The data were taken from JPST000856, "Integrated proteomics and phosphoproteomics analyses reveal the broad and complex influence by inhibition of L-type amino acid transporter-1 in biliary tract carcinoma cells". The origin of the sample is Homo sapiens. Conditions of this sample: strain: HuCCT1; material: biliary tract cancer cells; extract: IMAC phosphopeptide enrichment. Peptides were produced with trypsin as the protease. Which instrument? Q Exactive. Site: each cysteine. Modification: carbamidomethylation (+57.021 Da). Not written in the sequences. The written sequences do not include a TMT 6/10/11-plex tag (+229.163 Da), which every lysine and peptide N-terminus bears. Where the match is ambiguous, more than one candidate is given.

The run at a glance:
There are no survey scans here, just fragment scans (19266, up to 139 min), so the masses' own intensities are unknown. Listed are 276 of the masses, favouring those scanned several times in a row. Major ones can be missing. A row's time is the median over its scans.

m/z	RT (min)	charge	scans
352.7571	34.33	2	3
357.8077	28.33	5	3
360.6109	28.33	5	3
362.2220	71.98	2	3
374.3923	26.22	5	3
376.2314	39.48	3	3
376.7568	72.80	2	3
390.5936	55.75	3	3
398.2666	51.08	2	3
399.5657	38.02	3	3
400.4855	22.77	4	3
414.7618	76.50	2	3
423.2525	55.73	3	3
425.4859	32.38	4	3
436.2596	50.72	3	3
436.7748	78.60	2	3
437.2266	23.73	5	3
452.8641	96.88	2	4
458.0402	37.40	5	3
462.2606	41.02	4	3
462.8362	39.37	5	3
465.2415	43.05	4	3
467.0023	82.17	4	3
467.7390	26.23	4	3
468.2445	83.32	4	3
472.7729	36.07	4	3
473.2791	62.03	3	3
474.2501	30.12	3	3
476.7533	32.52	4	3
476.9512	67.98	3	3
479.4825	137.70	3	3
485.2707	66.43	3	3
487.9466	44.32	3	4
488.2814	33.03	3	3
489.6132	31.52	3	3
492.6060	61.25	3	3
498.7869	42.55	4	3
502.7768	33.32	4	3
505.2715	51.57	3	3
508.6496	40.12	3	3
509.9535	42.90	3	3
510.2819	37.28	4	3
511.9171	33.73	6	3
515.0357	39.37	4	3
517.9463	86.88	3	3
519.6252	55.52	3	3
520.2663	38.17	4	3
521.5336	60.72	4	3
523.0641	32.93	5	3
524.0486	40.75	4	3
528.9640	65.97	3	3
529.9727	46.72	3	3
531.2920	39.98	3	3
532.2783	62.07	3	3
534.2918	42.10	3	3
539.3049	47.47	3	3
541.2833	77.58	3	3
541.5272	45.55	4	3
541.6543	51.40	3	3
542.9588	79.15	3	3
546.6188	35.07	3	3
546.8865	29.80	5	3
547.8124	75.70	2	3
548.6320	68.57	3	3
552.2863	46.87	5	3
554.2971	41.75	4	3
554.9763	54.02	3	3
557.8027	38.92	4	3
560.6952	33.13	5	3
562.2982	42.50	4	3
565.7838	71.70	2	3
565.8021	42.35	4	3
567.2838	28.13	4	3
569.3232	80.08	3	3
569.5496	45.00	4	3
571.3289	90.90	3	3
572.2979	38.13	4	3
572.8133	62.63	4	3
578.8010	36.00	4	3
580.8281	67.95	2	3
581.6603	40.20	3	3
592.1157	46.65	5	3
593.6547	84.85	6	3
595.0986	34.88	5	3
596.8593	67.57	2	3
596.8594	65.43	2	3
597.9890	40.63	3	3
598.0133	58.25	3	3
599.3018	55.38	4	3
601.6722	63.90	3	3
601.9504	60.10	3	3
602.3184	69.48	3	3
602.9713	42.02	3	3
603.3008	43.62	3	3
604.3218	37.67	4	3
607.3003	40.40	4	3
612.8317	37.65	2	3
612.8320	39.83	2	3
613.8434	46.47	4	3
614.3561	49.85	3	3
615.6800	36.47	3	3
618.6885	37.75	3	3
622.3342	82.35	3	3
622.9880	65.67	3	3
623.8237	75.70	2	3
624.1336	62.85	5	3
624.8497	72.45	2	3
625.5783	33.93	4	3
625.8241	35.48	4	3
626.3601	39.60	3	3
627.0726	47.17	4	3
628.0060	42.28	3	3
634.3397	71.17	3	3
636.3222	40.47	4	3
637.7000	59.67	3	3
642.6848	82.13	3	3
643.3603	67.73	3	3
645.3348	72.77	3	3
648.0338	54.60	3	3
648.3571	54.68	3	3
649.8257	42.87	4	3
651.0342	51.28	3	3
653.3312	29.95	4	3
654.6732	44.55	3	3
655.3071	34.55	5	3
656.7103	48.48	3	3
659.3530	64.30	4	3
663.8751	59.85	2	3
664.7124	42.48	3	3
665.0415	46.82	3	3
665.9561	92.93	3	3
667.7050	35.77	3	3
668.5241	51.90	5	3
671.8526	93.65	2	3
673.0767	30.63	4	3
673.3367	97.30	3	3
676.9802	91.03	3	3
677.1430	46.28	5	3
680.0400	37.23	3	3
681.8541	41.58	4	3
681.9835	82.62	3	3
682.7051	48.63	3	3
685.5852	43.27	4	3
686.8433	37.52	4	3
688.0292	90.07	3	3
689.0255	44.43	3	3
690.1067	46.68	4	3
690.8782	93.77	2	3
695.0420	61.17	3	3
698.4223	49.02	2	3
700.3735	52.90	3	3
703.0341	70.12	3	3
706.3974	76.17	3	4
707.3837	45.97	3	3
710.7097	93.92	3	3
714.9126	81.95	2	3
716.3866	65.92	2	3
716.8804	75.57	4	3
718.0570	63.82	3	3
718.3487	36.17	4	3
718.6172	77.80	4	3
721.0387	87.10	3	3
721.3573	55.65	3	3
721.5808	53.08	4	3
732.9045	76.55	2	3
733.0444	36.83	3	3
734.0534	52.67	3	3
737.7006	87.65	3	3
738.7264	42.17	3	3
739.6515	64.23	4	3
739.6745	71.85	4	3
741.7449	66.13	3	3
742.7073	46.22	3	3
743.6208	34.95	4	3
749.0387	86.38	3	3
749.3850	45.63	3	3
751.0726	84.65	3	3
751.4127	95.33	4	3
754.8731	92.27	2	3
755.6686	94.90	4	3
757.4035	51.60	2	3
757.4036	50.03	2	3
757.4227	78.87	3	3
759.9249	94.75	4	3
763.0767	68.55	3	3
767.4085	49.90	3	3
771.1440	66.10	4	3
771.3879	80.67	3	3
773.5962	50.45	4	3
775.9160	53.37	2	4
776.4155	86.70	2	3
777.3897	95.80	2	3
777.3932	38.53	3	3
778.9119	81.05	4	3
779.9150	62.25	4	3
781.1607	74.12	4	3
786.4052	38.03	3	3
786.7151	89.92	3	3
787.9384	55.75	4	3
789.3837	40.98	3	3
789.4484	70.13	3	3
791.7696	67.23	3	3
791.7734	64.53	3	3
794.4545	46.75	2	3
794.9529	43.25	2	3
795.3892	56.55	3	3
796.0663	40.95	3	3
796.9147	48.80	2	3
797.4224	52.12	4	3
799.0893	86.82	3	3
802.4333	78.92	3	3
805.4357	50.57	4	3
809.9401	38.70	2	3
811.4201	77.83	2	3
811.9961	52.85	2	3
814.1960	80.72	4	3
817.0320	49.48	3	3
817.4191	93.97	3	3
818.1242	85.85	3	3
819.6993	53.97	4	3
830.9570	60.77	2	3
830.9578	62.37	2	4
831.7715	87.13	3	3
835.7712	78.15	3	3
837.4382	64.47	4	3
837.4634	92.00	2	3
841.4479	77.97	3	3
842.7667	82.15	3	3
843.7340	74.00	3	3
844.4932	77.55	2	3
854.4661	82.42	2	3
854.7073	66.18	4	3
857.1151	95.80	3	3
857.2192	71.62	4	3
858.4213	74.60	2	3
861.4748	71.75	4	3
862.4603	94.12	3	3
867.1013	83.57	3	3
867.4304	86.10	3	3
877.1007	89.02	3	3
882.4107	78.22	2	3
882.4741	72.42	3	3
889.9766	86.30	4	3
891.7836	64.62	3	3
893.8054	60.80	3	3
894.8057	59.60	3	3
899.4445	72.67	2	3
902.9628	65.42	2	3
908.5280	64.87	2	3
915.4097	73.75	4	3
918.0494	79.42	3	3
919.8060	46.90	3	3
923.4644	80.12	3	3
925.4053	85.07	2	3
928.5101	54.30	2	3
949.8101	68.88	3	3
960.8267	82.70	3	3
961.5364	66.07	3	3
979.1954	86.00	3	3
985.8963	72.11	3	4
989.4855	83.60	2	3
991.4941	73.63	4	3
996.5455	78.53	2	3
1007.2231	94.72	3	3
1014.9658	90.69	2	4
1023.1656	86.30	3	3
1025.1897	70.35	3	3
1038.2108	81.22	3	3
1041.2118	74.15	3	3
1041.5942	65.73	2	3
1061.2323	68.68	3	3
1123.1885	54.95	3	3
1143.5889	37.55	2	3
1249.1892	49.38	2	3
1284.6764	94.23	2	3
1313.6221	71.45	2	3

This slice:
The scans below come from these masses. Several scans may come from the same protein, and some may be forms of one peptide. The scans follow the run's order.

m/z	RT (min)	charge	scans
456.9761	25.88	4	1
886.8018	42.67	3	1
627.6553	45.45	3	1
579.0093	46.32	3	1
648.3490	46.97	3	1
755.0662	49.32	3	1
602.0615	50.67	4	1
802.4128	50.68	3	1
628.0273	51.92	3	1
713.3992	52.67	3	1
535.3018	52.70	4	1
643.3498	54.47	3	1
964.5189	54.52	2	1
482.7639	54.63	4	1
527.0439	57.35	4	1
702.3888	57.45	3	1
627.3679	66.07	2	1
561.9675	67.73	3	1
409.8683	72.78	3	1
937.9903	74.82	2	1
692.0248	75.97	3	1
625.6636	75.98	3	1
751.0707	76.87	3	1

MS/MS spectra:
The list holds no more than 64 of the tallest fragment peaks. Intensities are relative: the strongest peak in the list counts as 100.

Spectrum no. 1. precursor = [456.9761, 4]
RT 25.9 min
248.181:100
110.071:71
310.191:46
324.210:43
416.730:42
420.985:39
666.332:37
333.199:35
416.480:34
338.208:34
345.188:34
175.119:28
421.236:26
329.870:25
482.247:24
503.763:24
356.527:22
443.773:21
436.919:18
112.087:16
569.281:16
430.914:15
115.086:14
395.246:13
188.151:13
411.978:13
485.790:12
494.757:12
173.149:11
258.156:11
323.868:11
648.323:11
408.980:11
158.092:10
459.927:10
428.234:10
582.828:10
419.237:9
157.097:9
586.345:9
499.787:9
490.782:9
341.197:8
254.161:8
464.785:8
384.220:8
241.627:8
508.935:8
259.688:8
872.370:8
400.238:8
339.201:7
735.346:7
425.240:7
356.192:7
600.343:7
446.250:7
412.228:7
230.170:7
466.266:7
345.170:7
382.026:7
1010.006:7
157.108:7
Marked peaks: -
Call: no reliable match

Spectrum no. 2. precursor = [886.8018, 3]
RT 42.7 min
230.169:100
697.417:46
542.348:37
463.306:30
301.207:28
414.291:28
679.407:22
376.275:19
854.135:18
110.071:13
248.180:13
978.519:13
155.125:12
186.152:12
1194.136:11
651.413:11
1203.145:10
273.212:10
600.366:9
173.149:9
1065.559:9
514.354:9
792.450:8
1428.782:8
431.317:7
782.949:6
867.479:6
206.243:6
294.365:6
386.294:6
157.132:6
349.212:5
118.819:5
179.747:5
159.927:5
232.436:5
Marked peaks: 376.275 = y(1), 463.306 = y(2), 600.366 = y(3), 697.417 = y(4), 349.212 = y(4)(2+), 301.207 = b(1), 414.291 = b(2), 542.348 = b(3), 679.407 = b(4), 782.949 = y(10)-H2O(2+), 978.519 = b(7)-H3PO4, 273.212 = a(1), 386.294 = a(2), 514.354 = a(3), 651.413 = a(4), 854.135 = parent-H3PO4(3+), 110.071 = immonium H, 230.169 = cleaved tag
Call: ALQHTES[+79.9663]PSETNKPHSK (outside chance) or ALQHTESPS[+79.9663]ETNKPHSK (outside chance) or ALQHTESPSET[+79.9663]NKPHSK (outside chance) or ALQHT[+79.9663]ESPSETNKPHSK (outside chance)
Localization is not certain.

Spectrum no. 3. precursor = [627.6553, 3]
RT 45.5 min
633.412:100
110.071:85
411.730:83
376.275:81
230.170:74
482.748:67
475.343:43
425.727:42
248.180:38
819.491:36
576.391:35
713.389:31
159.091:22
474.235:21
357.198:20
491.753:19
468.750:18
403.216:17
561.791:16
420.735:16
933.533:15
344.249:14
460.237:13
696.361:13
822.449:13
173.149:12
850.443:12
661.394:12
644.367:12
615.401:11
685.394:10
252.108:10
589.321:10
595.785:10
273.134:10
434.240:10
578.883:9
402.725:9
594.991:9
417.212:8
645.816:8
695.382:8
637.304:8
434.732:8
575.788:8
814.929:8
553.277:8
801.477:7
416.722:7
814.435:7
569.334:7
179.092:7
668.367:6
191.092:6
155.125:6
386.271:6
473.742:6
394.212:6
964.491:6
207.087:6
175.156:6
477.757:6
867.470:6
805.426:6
Marked peaks: 376.275 = y(1), 475.343 = y(2), 576.391 = y(3), 633.412 = y(4), 819.491 = y(5), 933.533 = y(6), 386.271 = b(1), 644.367 = b(5), 615.401 = y(4)-H2O, 801.477 = y(5)-H2O, 569.334 = b(4)-H2O, 713.389 = b(6)-H3PO4, 357.198 = b(6)-H3PO4(2+), 850.443 = b(7)-H3PO4, 425.727 = b(7)-H3PO4(2+), 964.491 = b(8)-H3PO4, 482.748 = b(8)-H3PO4(2+), 575.788 = b(9)-H3PO4(2+), 594.991 = parent-H3PO4(3+), 252.108 = int HN, 110.071 = immonium H, 159.091 = immonium W, 230.170 = cleaved tag
Call: RGGSGS[+79.9663]HNWGTVK (probable)

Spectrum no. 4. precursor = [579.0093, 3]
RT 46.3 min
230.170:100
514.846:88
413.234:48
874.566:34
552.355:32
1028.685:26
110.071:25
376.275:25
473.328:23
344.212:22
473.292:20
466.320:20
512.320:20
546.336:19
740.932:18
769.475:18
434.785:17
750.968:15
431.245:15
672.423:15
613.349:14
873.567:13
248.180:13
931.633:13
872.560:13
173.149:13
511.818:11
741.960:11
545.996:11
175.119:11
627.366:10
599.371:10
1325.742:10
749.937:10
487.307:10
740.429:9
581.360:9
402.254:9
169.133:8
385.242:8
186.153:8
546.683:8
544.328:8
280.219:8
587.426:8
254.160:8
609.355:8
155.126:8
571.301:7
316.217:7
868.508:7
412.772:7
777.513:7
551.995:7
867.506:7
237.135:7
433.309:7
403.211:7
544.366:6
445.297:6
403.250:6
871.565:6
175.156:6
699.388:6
Marked peaks: 376.275 = y(1), 931.633 = y(4), 466.320 = y(4)(2+), 1028.685 = y(5), 514.846 = y(5)(2+), 344.212 = b(1), 413.234 = b(2)-H3PO4, 609.355 = b(4)-H3PO4, 316.217 = a(1), 230.170 = cleaved tag
Call: NS[+79.9663]PVPPTKK (secure)

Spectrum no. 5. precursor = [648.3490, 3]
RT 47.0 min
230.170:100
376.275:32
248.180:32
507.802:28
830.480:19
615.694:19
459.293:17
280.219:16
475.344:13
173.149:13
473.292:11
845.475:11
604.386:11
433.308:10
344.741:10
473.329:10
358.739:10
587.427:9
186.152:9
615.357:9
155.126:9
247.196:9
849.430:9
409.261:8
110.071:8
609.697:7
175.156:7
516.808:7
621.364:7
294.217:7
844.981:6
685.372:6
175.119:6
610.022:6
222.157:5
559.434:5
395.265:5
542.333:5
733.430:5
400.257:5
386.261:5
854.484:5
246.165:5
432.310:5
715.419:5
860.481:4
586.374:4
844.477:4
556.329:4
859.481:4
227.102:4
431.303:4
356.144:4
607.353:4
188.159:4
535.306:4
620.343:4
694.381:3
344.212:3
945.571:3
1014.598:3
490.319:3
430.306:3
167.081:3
Marked peaks: -
Call: none found

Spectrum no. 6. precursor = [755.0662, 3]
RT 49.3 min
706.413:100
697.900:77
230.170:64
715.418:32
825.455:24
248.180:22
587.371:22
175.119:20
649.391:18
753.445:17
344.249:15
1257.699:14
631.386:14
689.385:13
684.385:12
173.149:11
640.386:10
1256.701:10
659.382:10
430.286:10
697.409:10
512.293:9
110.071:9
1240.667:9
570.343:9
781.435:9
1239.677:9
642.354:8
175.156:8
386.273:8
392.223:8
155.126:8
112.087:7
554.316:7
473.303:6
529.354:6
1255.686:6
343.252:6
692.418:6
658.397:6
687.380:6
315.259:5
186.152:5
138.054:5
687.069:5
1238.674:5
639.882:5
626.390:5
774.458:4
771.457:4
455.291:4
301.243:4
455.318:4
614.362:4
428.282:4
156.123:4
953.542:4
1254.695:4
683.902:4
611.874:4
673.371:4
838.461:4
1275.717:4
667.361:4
Marked peaks: -
Call: no reliable match

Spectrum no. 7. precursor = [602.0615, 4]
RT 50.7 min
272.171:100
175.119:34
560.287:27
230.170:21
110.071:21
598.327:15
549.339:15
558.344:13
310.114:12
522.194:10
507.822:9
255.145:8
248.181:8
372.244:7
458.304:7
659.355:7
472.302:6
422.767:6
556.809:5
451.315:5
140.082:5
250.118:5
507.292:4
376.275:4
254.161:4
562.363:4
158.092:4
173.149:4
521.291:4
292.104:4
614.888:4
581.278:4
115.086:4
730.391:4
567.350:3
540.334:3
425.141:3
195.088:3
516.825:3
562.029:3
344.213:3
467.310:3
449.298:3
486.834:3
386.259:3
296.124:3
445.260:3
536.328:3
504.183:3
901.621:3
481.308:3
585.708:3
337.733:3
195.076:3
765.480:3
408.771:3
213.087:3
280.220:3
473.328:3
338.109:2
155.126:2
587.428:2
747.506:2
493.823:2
Marked peaks: 175.119 = y(1), 272.171 = y(2), 581.278 = y(5), 587.428 = b(1), 337.733 = b(2)(2+), 521.291 = b(5)(2+), 556.809 = b(6)(2+), 158.092 = y(1)-NH3, 254.161 = y(2)-H2O, 255.145 = y(2)-NH3, 372.244 = b(3)-H3PO4(2+), 422.767 = b(4)-H3PO4(2+), 472.302 = b(5)-H3PO4(2+), 507.822 = b(6)-H3PO4(2+), 558.344 = b(7)-H3PO4(2+), 598.327 = b(7)-H2O(2+), 614.888 = b(8)-H3PO4(2+), 195.088 = int HG, 213.087 = int PD, 310.114 = int DHG, 425.141 = int DHGD, 522.194 = int PDHGD, 110.071 = immonium H, 230.170 = cleaved tag
Call: KSS[+79.9663]TVATLQGTPDHGDPR (favoured) or KS[+79.9663]STVATLQGTPDHGDPR (outside chance)
Localization is not certain.

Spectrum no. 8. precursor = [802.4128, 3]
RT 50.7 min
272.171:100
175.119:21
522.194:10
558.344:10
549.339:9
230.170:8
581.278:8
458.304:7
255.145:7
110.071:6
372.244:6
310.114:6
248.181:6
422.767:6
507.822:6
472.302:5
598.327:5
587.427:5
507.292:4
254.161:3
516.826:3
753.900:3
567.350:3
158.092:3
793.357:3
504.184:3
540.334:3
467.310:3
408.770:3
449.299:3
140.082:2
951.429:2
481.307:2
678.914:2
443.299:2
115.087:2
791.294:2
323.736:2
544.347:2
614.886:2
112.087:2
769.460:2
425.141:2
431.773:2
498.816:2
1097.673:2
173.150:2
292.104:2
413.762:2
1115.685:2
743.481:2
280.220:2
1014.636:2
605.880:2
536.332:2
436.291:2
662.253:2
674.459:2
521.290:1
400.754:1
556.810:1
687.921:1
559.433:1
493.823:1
Marked peaks: 175.119 = y(1), 272.171 = y(2), 581.278 = y(5), 793.357 = y(7), 951.429 = y(9), 587.427 = b(1), 674.459 = b(2), 521.290 = b(5)(2+), 556.810 = b(6)(2+), 158.092 = y(1)-NH3, 254.161 = y(2)-H2O, 255.145 = y(2)-NH3, 743.481 = b(3)-H3PO4, 372.244 = b(3)-H3PO4(2+), 422.767 = b(4)-H3PO4(2+), 472.302 = b(5)-H3PO4(2+), 1014.636 = b(6)-H3PO4, 507.822 = b(6)-H3PO4(2+), 1115.685 = b(7)-H3PO4, 558.344 = b(7)-H3PO4(2+), 598.327 = b(7)-H2O(2+), 614.886 = b(8)-H3PO4(2+), 678.914 = b(9)-H3PO4(2+), 559.433 = a(1), 310.114 = int DHG, 425.141 = int DHGD, 522.194 = int PDHGD, 110.071 = immonium H, 112.087 = immonium R-NH3, 230.170 = cleaved tag
Call: KSS[+79.9663]TVATLQGTPDHGDPR (probable)

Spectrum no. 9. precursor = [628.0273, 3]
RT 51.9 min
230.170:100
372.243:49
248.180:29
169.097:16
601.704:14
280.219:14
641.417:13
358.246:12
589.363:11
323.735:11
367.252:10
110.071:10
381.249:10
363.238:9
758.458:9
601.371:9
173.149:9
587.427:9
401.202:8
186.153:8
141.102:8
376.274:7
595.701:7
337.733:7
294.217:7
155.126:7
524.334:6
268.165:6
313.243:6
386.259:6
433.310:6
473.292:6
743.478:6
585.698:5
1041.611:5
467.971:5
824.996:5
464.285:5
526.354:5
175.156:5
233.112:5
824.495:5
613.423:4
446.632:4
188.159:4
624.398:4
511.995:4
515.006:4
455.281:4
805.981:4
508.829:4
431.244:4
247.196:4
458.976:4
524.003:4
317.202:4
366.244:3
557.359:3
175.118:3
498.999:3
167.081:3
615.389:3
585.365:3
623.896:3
Marked peaks: 233.112 = y(2), 401.202 = y(4), 758.458 = y(5), 1041.611 = y(8), 587.427 = b(1), 294.217 = b(1)(2+), 337.733 = b(2)(2+), 743.478 = b(3)-H3PO4, 372.243 = b(3)-H3PO4(2+), 464.285 = b(5)-H3PO4(2+), 230.170 = cleaved tag
Call: KSS[+79.9663]PSVKPAVD (secure)

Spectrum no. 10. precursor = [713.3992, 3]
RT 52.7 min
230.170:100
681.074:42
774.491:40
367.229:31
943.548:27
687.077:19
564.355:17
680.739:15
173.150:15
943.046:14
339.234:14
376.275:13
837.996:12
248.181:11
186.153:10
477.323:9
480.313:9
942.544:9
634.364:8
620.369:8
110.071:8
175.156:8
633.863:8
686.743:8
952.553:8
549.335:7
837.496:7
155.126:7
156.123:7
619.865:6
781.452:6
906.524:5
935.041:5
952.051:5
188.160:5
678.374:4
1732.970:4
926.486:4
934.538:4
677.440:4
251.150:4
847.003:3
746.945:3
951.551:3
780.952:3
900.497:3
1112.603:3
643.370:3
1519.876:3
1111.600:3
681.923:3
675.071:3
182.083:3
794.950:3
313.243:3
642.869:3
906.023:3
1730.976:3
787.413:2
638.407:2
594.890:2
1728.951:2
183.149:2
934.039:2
Marked peaks: 376.275 = y(1), 477.323 = y(2), 564.355 = y(3), 677.440 = y(4), 774.491 = y(5), 594.890 = y(7)(2+), 638.407 = y(8)(2+), 681.923 = y(9)(2+), 367.229 = b(1), 480.313 = b(2), 780.952 = y(11)-H3PO4(2+), 837.496 = y(12)-H3PO4(2+), 549.335 = b(3)-H3PO4, 678.374 = b(4)-H3PO4, 633.863 = b(8)-H3PO4(2+), 339.234 = a(1), 680.739 = parent-H3PO4(3+), 110.071 = immonium H, 230.170 = cleaved tag, 634.364 = b(8)-H3PO4(2+) 13C, 781.452 = y(11)-H3PO4(2+) 13C, 837.996 = y(12)-H3PO4(2+) 13C
Call: HLS[+79.9663]ESSGKPLSTK (probable)

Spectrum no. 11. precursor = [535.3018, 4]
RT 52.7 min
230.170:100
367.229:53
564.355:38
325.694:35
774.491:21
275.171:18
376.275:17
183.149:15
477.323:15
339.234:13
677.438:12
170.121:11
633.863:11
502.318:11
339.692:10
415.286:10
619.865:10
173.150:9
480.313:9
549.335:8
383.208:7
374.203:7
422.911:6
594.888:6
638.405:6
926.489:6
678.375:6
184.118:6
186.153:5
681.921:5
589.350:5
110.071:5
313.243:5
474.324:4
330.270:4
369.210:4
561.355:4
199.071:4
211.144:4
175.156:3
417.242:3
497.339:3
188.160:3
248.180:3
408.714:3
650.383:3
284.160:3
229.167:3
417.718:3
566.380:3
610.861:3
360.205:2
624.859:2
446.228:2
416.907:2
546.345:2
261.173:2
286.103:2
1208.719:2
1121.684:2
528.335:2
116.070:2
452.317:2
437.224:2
Same neutral mass as scan 10, in a different charge state and at about the same time. Shared peaks include that scan's y(1), y(2), y(3), y(4), y(5), y(7)(2+), y(8)(2+) and y(9)(2+).
Marked peaks: 376.275 = y(1), 477.323 = y(2), 564.355 = y(3), 677.438 = y(4), 774.491 = y(5), 566.380 = y(6)(2+), 594.888 = y(7)(2+), 638.405 = y(8)(2+), 681.921 = y(9)(2+), 367.229 = b(1), 184.118 = b(1)(2+), 480.313 = b(2), 546.345 = y(3)-H2O, 549.335 = b(3)-H3PO4, 275.171 = b(3)-H3PO4(2+), 678.375 = b(4)-H3PO4, 339.692 = b(4)-H3PO4(2+), 383.208 = b(5)-H3PO4(2+), 633.863 = b(8)-H3PO4(2+), 339.234 = a(1), 452.317 = a(2), 183.149 = int PL-CO, 211.144 = int PL, 415.286 = int GK, 502.318 = int SGK, 589.350 = int SSGK, 110.071 = immonium H, 230.170 = cleaved tag
Call: HLS[+79.9663]ESSGKPLSTK (secure)

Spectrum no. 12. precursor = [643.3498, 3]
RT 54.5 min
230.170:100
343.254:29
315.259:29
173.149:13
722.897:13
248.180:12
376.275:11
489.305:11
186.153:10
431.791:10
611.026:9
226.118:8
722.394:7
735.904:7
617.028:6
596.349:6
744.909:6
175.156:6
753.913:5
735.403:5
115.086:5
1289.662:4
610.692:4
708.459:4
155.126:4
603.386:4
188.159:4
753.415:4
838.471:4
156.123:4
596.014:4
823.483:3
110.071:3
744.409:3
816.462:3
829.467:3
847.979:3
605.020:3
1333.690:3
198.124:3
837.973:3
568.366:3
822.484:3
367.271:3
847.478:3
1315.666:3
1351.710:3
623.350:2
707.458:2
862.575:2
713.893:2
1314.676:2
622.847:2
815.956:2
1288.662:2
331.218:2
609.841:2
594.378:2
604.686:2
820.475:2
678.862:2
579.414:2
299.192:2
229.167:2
Marked peaks: 376.275 = y(1), 367.271 = y(2)(2+), 862.575 = y(3), 431.791 = y(3)(2+), 489.305 = y(4)(2+), 343.254 = b(1), 568.366 = b(3), 744.409 = y(9)-H3PO4(2+), 315.259 = a(1), 610.692 = parent-H3PO4(3+), 230.170 = cleaved tag, 611.026 = parent-H3PO4(3+) 13C, 744.909 = y(9)-H3PO4(2+) 13C
Call: LPQTS[+79.9663]DDEKK (uncertain) or LPQT[+79.9663]SDDEKK (uncertain)
Localization is not certain.

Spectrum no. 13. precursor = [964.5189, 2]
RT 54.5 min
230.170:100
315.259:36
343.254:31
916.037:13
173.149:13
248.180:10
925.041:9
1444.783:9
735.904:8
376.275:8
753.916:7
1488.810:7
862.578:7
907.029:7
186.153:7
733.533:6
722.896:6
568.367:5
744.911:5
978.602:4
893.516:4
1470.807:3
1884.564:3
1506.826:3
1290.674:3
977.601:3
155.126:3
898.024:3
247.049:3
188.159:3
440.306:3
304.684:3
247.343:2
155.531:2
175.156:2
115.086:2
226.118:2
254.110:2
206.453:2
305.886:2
Marked peaks: 376.275 = y(1), 733.533 = y(2), 862.578 = y(3), 977.601 = y(4), 343.254 = b(1), 440.306 = b(2), 568.367 = b(3), 315.259 = a(1), 230.170 = cleaved tag
Call: LPQTS[+79.9663]DDEKK (uncertain) or LPQT[+79.9663]SDDEKK (uncertain)
Localization is not certain.

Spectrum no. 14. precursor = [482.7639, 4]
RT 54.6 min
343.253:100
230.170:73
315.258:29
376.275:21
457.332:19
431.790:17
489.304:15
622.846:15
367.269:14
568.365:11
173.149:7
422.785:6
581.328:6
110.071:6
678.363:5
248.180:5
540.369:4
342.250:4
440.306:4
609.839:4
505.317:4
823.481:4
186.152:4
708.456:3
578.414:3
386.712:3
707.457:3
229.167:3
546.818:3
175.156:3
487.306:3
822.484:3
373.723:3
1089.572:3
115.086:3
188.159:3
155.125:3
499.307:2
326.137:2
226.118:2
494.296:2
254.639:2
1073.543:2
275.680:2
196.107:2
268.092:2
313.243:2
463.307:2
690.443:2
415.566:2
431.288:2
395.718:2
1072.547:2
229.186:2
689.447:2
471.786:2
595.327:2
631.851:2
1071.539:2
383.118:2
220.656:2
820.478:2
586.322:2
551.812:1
Marked peaks: 376.275 = y(1), 367.269 = y(2)(2+), 431.790 = y(3)(2+), 489.304 = y(4)(2+), 546.818 = y(5)(2+), 343.253 = b(1), 440.306 = b(2), 568.365 = b(3), 422.785 = y(3)-H2O(2+), 581.328 = y(6)-H3PO4(2+), 631.851 = y(7)-H3PO4(2+), 315.258 = a(1), 540.369 = a(3), 226.118 = int PQ, 487.306 = int EK, 230.170 = cleaved tag
Call: LPQTS[+79.9663]DDEKK (probable) or LPQT[+79.9663]SDDEKK (outside chance)
Localization is not certain.

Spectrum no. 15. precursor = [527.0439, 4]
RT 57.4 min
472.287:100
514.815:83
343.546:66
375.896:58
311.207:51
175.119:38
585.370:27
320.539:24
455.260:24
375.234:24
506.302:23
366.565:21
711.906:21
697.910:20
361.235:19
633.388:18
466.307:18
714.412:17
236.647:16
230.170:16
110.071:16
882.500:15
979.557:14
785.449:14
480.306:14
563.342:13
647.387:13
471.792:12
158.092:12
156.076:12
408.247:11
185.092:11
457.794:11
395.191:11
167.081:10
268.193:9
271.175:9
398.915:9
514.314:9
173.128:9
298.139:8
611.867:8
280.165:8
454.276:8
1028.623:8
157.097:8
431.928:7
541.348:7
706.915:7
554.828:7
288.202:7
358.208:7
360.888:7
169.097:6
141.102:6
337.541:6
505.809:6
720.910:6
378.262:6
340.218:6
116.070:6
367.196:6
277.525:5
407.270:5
Marked peaks: 175.119 = y(1), 288.202 = y(2), 375.234 = y(3), 472.287 = y(4), 236.647 = y(4)(2+), 585.370 = y(5), 714.412 = y(6), 785.449 = y(7), 882.500 = y(8), 979.557 = y(9), 277.525 = b(3)(3+), 480.306 = b(4)(2+), 320.539 = b(4)(3+), 158.092 = y(1)-NH3, 271.175 = y(2)-NH3, 358.208 = y(3)-NH3, 454.276 = y(4)-H2O, 455.260 = y(4)-NH3, 407.270 = b(3)-NH3(2+), 471.792 = b(4)-NH3(2+), 1028.623 = b(5)-H3PO4, 514.815 = b(5)-H3PO4(2+), 563.342 = b(6)-H3PO4(2+), 611.867 = b(7)-H3PO4(2+), 647.387 = b(8)-H3PO4(2+), 711.906 = b(9)-H3PO4(2+), 141.102 = int PA-CO, 157.097 = int PS-CO, 167.081 = int PS-H2O, 169.097 = int PA, 185.092 = int PS, 298.139 = int PAE, 395.191 = int PPAE, 230.170 = cleaved tag
Call: KRSES[+79.9663]PPAELPSLR (secure)

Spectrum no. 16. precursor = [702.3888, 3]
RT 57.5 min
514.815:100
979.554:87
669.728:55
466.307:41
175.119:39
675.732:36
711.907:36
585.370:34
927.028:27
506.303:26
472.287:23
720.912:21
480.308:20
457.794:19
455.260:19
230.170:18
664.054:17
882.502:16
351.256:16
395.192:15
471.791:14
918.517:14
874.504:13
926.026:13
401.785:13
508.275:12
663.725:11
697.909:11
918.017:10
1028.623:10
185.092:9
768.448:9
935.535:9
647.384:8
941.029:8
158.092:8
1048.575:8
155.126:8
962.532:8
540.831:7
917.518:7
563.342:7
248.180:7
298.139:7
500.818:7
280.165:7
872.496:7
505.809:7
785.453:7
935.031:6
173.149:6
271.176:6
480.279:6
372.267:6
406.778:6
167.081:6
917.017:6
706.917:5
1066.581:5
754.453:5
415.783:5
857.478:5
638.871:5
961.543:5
Same neutral mass as scan 15, at another charge and at about the same time. Shared peaks include scan 15's b(4)(2+), y(1), y(4), y(5), y(7), y(8) and y(9).
Marked peaks: 175.119 = y(1), 472.287 = y(4), 585.370 = y(5), 785.453 = y(7), 882.502 = y(8), 979.554 = y(9), 372.267 = b(2)(2+), 415.783 = b(3)(2+), 480.308 = b(4)(2+), 158.092 = y(1)-NH3, 271.176 = y(2)-NH3, 455.260 = y(4)-NH3, 961.543 = y(9)-H2O, 962.532 = y(9)-NH3, 1048.575 = y(10)-H3PO4, 406.778 = b(3)-H2O(2+), 471.791 = b(4)-NH3(2+), 1028.623 = b(5)-H3PO4, 514.815 = b(5)-H3PO4(2+), 563.342 = b(6)-H3PO4(2+), 647.384 = b(8)-H3PO4(2+), 711.907 = b(9)-H3PO4(2+), 768.448 = b(10)-H3PO4(2+), 669.728 = parent-H3PO4(3+), 167.081 = int PS-H2O, 185.092 = int PS, 298.139 = int PAE, 395.192 = int PPAE, 508.275 = int PPAEL, 230.170 = cleaved tag
Call: KRSES[+79.9663]PPAELPSLR (secure)

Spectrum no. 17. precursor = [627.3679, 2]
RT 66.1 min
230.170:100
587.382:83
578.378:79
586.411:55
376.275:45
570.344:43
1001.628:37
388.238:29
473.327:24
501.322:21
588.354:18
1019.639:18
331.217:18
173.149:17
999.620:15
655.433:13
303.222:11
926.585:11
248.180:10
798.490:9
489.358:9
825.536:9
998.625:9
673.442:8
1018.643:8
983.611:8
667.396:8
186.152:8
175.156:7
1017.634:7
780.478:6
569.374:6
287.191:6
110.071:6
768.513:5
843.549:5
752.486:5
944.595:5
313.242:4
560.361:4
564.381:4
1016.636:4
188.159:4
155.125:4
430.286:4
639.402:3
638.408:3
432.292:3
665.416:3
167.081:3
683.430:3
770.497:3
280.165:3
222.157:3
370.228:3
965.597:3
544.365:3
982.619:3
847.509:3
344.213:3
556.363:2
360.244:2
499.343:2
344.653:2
Marked peaks: 376.275 = y(1), 489.358 = y(2), 586.411 = y(3), 331.217 = b(1), 388.238 = b(2), 501.322 = b(3), 655.433 = y(4)-H3PO4, 768.513 = y(5)-H3PO4, 825.536 = y(6)-H3PO4, 370.228 = b(2)-H2O, 570.344 = b(4)-H3PO4, 667.396 = b(5)-H3PO4, 780.478 = b(6)-H3PO4, 303.222 = a(1), 360.244 = a(2), 473.327 = a(3), 578.378 = parent-H3PO4(2+), 230.170 = cleaved tag
Call: TGLS[+79.9663]PLK (secure)

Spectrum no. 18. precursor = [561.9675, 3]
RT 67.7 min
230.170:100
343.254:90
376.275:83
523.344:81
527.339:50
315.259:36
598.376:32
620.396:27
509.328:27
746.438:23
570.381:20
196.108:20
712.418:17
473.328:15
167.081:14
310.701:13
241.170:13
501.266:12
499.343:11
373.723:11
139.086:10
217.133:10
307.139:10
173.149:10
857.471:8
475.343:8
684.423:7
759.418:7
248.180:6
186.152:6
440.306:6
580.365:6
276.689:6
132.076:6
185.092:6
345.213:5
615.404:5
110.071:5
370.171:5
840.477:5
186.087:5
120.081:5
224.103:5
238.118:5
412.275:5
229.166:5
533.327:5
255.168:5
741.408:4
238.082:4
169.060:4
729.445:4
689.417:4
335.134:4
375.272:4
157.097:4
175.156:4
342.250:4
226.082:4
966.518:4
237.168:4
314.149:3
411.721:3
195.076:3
Marked peaks: 376.275 = y(1), 523.344 = y(2), 620.396 = y(3), 310.701 = y(3)(2+), 343.254 = b(1), 440.306 = b(2), 527.339 = b(3), 598.376 = b(4), 712.418 = b(5), 840.477 = b(6), 689.417 = y(4)-H3PO4, 345.213 = y(4)-H3PO4(2+), 746.438 = y(5)-H3PO4, 373.723 = y(5)-H3PO4(2+), 509.328 = b(3)-H2O, 580.365 = b(4)-H2O, 966.518 = b(8)-H3PO4, 315.259 = a(1), 499.343 = a(3), 570.381 = a(4), 684.423 = a(5), 157.097 = int PS-CO, 167.081 = int PS-H2O, 185.092 = int PS, 186.087 = int AN, 370.171 = int PSAN, 120.081 = immonium F, 230.170 = cleaved tag
Call: LPSANQGS[+79.9663]PFK (secure)

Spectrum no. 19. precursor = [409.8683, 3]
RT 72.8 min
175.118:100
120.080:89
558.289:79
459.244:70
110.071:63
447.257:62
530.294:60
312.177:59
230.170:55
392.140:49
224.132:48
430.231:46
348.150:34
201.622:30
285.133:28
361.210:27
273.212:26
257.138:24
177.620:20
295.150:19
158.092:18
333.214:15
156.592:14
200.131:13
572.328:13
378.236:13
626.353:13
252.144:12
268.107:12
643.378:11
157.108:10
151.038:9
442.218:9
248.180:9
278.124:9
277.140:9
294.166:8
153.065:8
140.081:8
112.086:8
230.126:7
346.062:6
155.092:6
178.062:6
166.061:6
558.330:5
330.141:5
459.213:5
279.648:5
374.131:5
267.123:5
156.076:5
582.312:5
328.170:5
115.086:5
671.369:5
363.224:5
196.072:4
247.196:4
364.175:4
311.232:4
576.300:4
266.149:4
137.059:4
Marked peaks: 175.118 = y(1), 312.177 = y(2), 156.592 = y(2)(2+), 459.244 = y(3), 230.126 = y(3)(2+), 572.328 = y(4), 361.210 = b(1), 157.108 = y(1)-H2O, 158.092 = y(1)-NH3, 294.166 = y(2)-H2O, 295.150 = y(2)-NH3, 442.218 = y(3)-NH3, 430.231 = b(2)-H3PO4, 558.289 = b(3)-H3PO4, 671.369 = b(4)-H3PO4, 333.214 = a(1), 257.138 = int FH-CO, 285.133 = int FH, 110.071 = immonium H, 112.086 = immonium R-NH3, 120.080 = immonium F, 230.170 = cleaved tag
Call: MS[+79.9663]QLFHR (secure)

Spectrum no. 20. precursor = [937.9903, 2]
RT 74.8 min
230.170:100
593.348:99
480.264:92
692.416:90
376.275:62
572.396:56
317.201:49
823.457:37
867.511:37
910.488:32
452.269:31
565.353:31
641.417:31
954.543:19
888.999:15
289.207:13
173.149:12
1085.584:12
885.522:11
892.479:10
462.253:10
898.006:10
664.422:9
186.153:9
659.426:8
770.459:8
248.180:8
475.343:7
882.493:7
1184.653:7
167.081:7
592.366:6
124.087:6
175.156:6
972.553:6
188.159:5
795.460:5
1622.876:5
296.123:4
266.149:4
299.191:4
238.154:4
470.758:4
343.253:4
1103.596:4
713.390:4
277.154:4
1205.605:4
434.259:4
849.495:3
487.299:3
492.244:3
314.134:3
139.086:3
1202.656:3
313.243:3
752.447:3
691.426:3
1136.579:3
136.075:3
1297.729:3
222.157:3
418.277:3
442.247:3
Marked peaks: 376.275 = y(1), 475.343 = y(2), 572.396 = y(3), 317.201 = b(1), 480.264 = b(2), 593.348 = b(3), 692.416 = b(4), 823.457 = b(5), 910.488 = b(6), 1136.579 = b(8), 641.417 = y(4)-H3PO4, 770.459 = y(5)-H3PO4, 867.511 = y(6)-H3PO4, 434.259 = y(6)-H3PO4(2+), 954.543 = y(7)-H3PO4, 1085.584 = y(8)-H3PO4, 1184.653 = y(9)-H3PO4, 1297.729 = y(10)-H3PO4, 462.253 = b(2)-H2O, 892.479 = b(6)-H2O, 1205.605 = b(9)-H3PO4, 289.207 = a(1), 452.269 = a(2), 565.353 = a(3), 664.422 = a(4), 795.460 = a(5), 882.493 = a(6), 888.999 = parent-H3PO4(2+), 277.154 = int YI, 296.123 = int SPE-H2O, 314.134 = int SPE, 136.075 = immonium Y, 230.170 = cleaved tag
Call: SYIVMSPES[+79.9663]PVK (secure)

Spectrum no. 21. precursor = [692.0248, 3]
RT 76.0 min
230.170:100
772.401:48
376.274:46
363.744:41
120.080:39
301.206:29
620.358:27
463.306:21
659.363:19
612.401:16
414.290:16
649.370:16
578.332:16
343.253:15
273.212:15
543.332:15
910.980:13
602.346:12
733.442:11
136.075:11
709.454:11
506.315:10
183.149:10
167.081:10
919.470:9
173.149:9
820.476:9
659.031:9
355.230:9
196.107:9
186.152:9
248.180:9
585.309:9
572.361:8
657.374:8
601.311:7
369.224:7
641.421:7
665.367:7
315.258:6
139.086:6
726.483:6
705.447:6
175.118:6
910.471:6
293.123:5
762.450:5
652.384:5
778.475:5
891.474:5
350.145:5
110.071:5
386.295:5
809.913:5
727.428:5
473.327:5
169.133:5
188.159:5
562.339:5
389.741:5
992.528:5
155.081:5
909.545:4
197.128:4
Marked peaks: 376.274 = y(1), 463.306 = y(2), 578.332 = y(3), 649.370 = y(4), 762.450 = y(5), 343.253 = b(1), 506.315 = b(2), 620.358 = b(3), 733.442 = b(4), 820.476 = b(5), 602.346 = b(3)-H2O, 315.258 = a(1), 705.447 = a(4), 659.363 = parent-H3PO4(3+), 136.075 = immonium Y, 230.170 = cleaved tag
Call: IYNISGNGS[+79.9663]PLADSK (probable) or IYNIS[+79.9663]GNGSPLADSK (outside chance)
Localization is not certain.
Likely also present: ALENDFFNS[+79.9663]PPRK/3 at m/z 691.69, with 414.290 = b(2), 543.332 = b(3), 657.374 = b(4), 726.483 = y(4), 772.401 = b(5), 919.470 = b(6)

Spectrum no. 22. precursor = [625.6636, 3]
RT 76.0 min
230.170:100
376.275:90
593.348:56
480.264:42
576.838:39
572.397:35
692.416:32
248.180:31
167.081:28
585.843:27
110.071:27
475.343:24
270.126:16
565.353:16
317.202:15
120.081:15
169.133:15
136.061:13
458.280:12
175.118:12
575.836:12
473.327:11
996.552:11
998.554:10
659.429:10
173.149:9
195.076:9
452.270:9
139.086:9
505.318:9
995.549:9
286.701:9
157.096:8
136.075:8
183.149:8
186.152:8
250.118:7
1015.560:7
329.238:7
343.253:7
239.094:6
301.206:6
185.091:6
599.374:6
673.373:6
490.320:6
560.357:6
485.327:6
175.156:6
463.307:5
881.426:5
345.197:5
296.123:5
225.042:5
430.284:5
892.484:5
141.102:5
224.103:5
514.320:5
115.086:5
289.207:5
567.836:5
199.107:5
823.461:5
The same neutral mass as scan 20, in a different charge state. A modification may sit on another residue here, which would move the fragments between the two sites. Shared peaks include that scan's b(1), b(2), b(3), b(4), b(5), y(1), y(2) and y(3).
Marked peaks: 376.275 = y(1), 475.343 = y(2), 572.397 = y(3), 286.701 = y(3)(2+), 659.429 = y(4), 317.202 = b(1), 480.264 = b(2), 593.348 = b(3), 692.416 = b(4), 823.461 = b(5), 892.484 = b(6)-H3PO4, 289.207 = a(1), 452.270 = a(2), 565.353 = a(3), 136.075 = immonium Y, 230.170 = cleaved tag
Call: SYIVMS[+79.9663]PESPVK (probable)

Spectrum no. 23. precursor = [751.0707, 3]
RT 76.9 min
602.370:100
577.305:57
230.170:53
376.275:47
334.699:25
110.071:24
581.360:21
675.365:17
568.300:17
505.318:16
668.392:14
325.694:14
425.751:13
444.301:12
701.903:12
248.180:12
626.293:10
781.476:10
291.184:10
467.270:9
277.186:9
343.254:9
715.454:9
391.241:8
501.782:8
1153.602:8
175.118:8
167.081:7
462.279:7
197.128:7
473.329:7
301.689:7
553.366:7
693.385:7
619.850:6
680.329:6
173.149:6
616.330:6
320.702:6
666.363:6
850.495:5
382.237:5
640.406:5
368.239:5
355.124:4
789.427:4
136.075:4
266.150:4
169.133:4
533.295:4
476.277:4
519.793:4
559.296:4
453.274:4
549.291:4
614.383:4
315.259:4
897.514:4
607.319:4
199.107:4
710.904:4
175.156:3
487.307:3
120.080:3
Marked peaks: 376.275 = y(1), 505.318 = y(2), 602.370 = y(3), 301.689 = y(3)(2+), 715.454 = y(4), 343.254 = b(1), 444.301 = b(2), 581.360 = b(3), 291.184 = b(3)(2+), 668.392 = b(4), 334.699 = b(4)(2+), 781.476 = b(5), 391.241 = b(5)(2+), 626.293 = b(9)(2+), 487.307 = y(2)-H2O, 325.694 = b(4)-H2O(2+), 382.237 = b(5)-H2O(2+), 850.495 = b(6)-H3PO4, 425.751 = b(6)-H3PO4(2+), 476.277 = b(7)-H3PO4(2+), 519.793 = b(8)-H3PO4(2+), 1153.602 = b(9)-H3PO4, 577.305 = b(9)-H3PO4(2+), 315.259 = a(1), 553.366 = a(3), 110.071 = immonium H, 230.170 = cleaved tag
Call: LTHSLS[+79.9663]TSDITAIPEK (probable)

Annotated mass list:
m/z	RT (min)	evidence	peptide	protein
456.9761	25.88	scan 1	no label	-
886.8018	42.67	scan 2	ALQHTES[+79.9663]PSETNKPHSK (site uncertain)	TRIP12
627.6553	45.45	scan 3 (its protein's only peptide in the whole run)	RGGSGS[+79.9663]HNWGTVK	SERBP1 (rests on one peptide)
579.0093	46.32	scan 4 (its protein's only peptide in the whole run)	NS[+79.9663]PVPPTKK	ACBD4 (rests on one peptide)
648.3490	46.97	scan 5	no label	-
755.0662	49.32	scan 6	no label	-
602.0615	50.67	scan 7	KSS[+79.9663]TVATLQGTPDHGDPR (site uncertain)	MISP
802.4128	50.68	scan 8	KSS[+79.9663]TVATLQGTPDHGDPR	MISP
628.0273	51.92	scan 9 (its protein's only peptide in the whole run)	KSS[+79.9663]PSVKPAVD	CIAPIN1 (rests on one peptide)
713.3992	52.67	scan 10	HLS[+79.9663]ESSGKPLSTK	MISP
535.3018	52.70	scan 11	HLS[+79.9663]ESSGKPLSTK	MISP
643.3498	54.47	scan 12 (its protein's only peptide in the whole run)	LPQTS[+79.9663]DDEKK (site uncertain)	SLIRP (rests on one peptide)
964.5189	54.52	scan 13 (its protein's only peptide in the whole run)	LPQTS[+79.9663]DDEKK (site uncertain)	SLIRP (rests on one peptide)
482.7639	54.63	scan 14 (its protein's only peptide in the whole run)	LPQTS[+79.9663]DDEKK (site uncertain)	SLIRP (rests on one peptide)
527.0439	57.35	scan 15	KRSES[+79.9663]PPAELPSLR	TRIP12
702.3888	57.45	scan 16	KRSES[+79.9663]PPAELPSLR	TRIP12
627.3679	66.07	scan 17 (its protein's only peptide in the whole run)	TGLS[+79.9663]PLK	CISD3 (rests on one peptide)
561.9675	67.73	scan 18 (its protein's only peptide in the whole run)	LPSANQGS[+79.9663]PFK	ESCO2 (rests on one peptide)
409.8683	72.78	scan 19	MS[+79.9663]QLFHR	TRIP12
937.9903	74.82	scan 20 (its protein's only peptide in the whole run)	SYIVMSPES[+79.9663]PVK	ZBTB44 (rests on one peptide)
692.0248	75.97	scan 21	IYNISGNGS[+79.9663]PLADSK (site uncertain)	CDCA8
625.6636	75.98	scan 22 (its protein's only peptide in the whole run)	SYIVMS[+79.9663]PESPVK	ZBTB44 (rests on one peptide)
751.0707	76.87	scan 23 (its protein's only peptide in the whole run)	LTHSLS[+79.9663]TSDITAIPEK	MDM4 (rests on one peptide)

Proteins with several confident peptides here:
- Scans 2, 15, 16 and 19: 3 peptides of E3 ubiquitin-protein ligase TRIP12 (TRIP12, Q14669). These scans cover residues 94-110, 308-321 and 423-429 of its 1992 residues.
- Scans 7, 8, 10 and 11: 2 peptides of Mitotic interactor and substrate of PLK1 (MISP, Q8IVT2). These scans cover residues 154-171 and 469-481 of its 679 residues.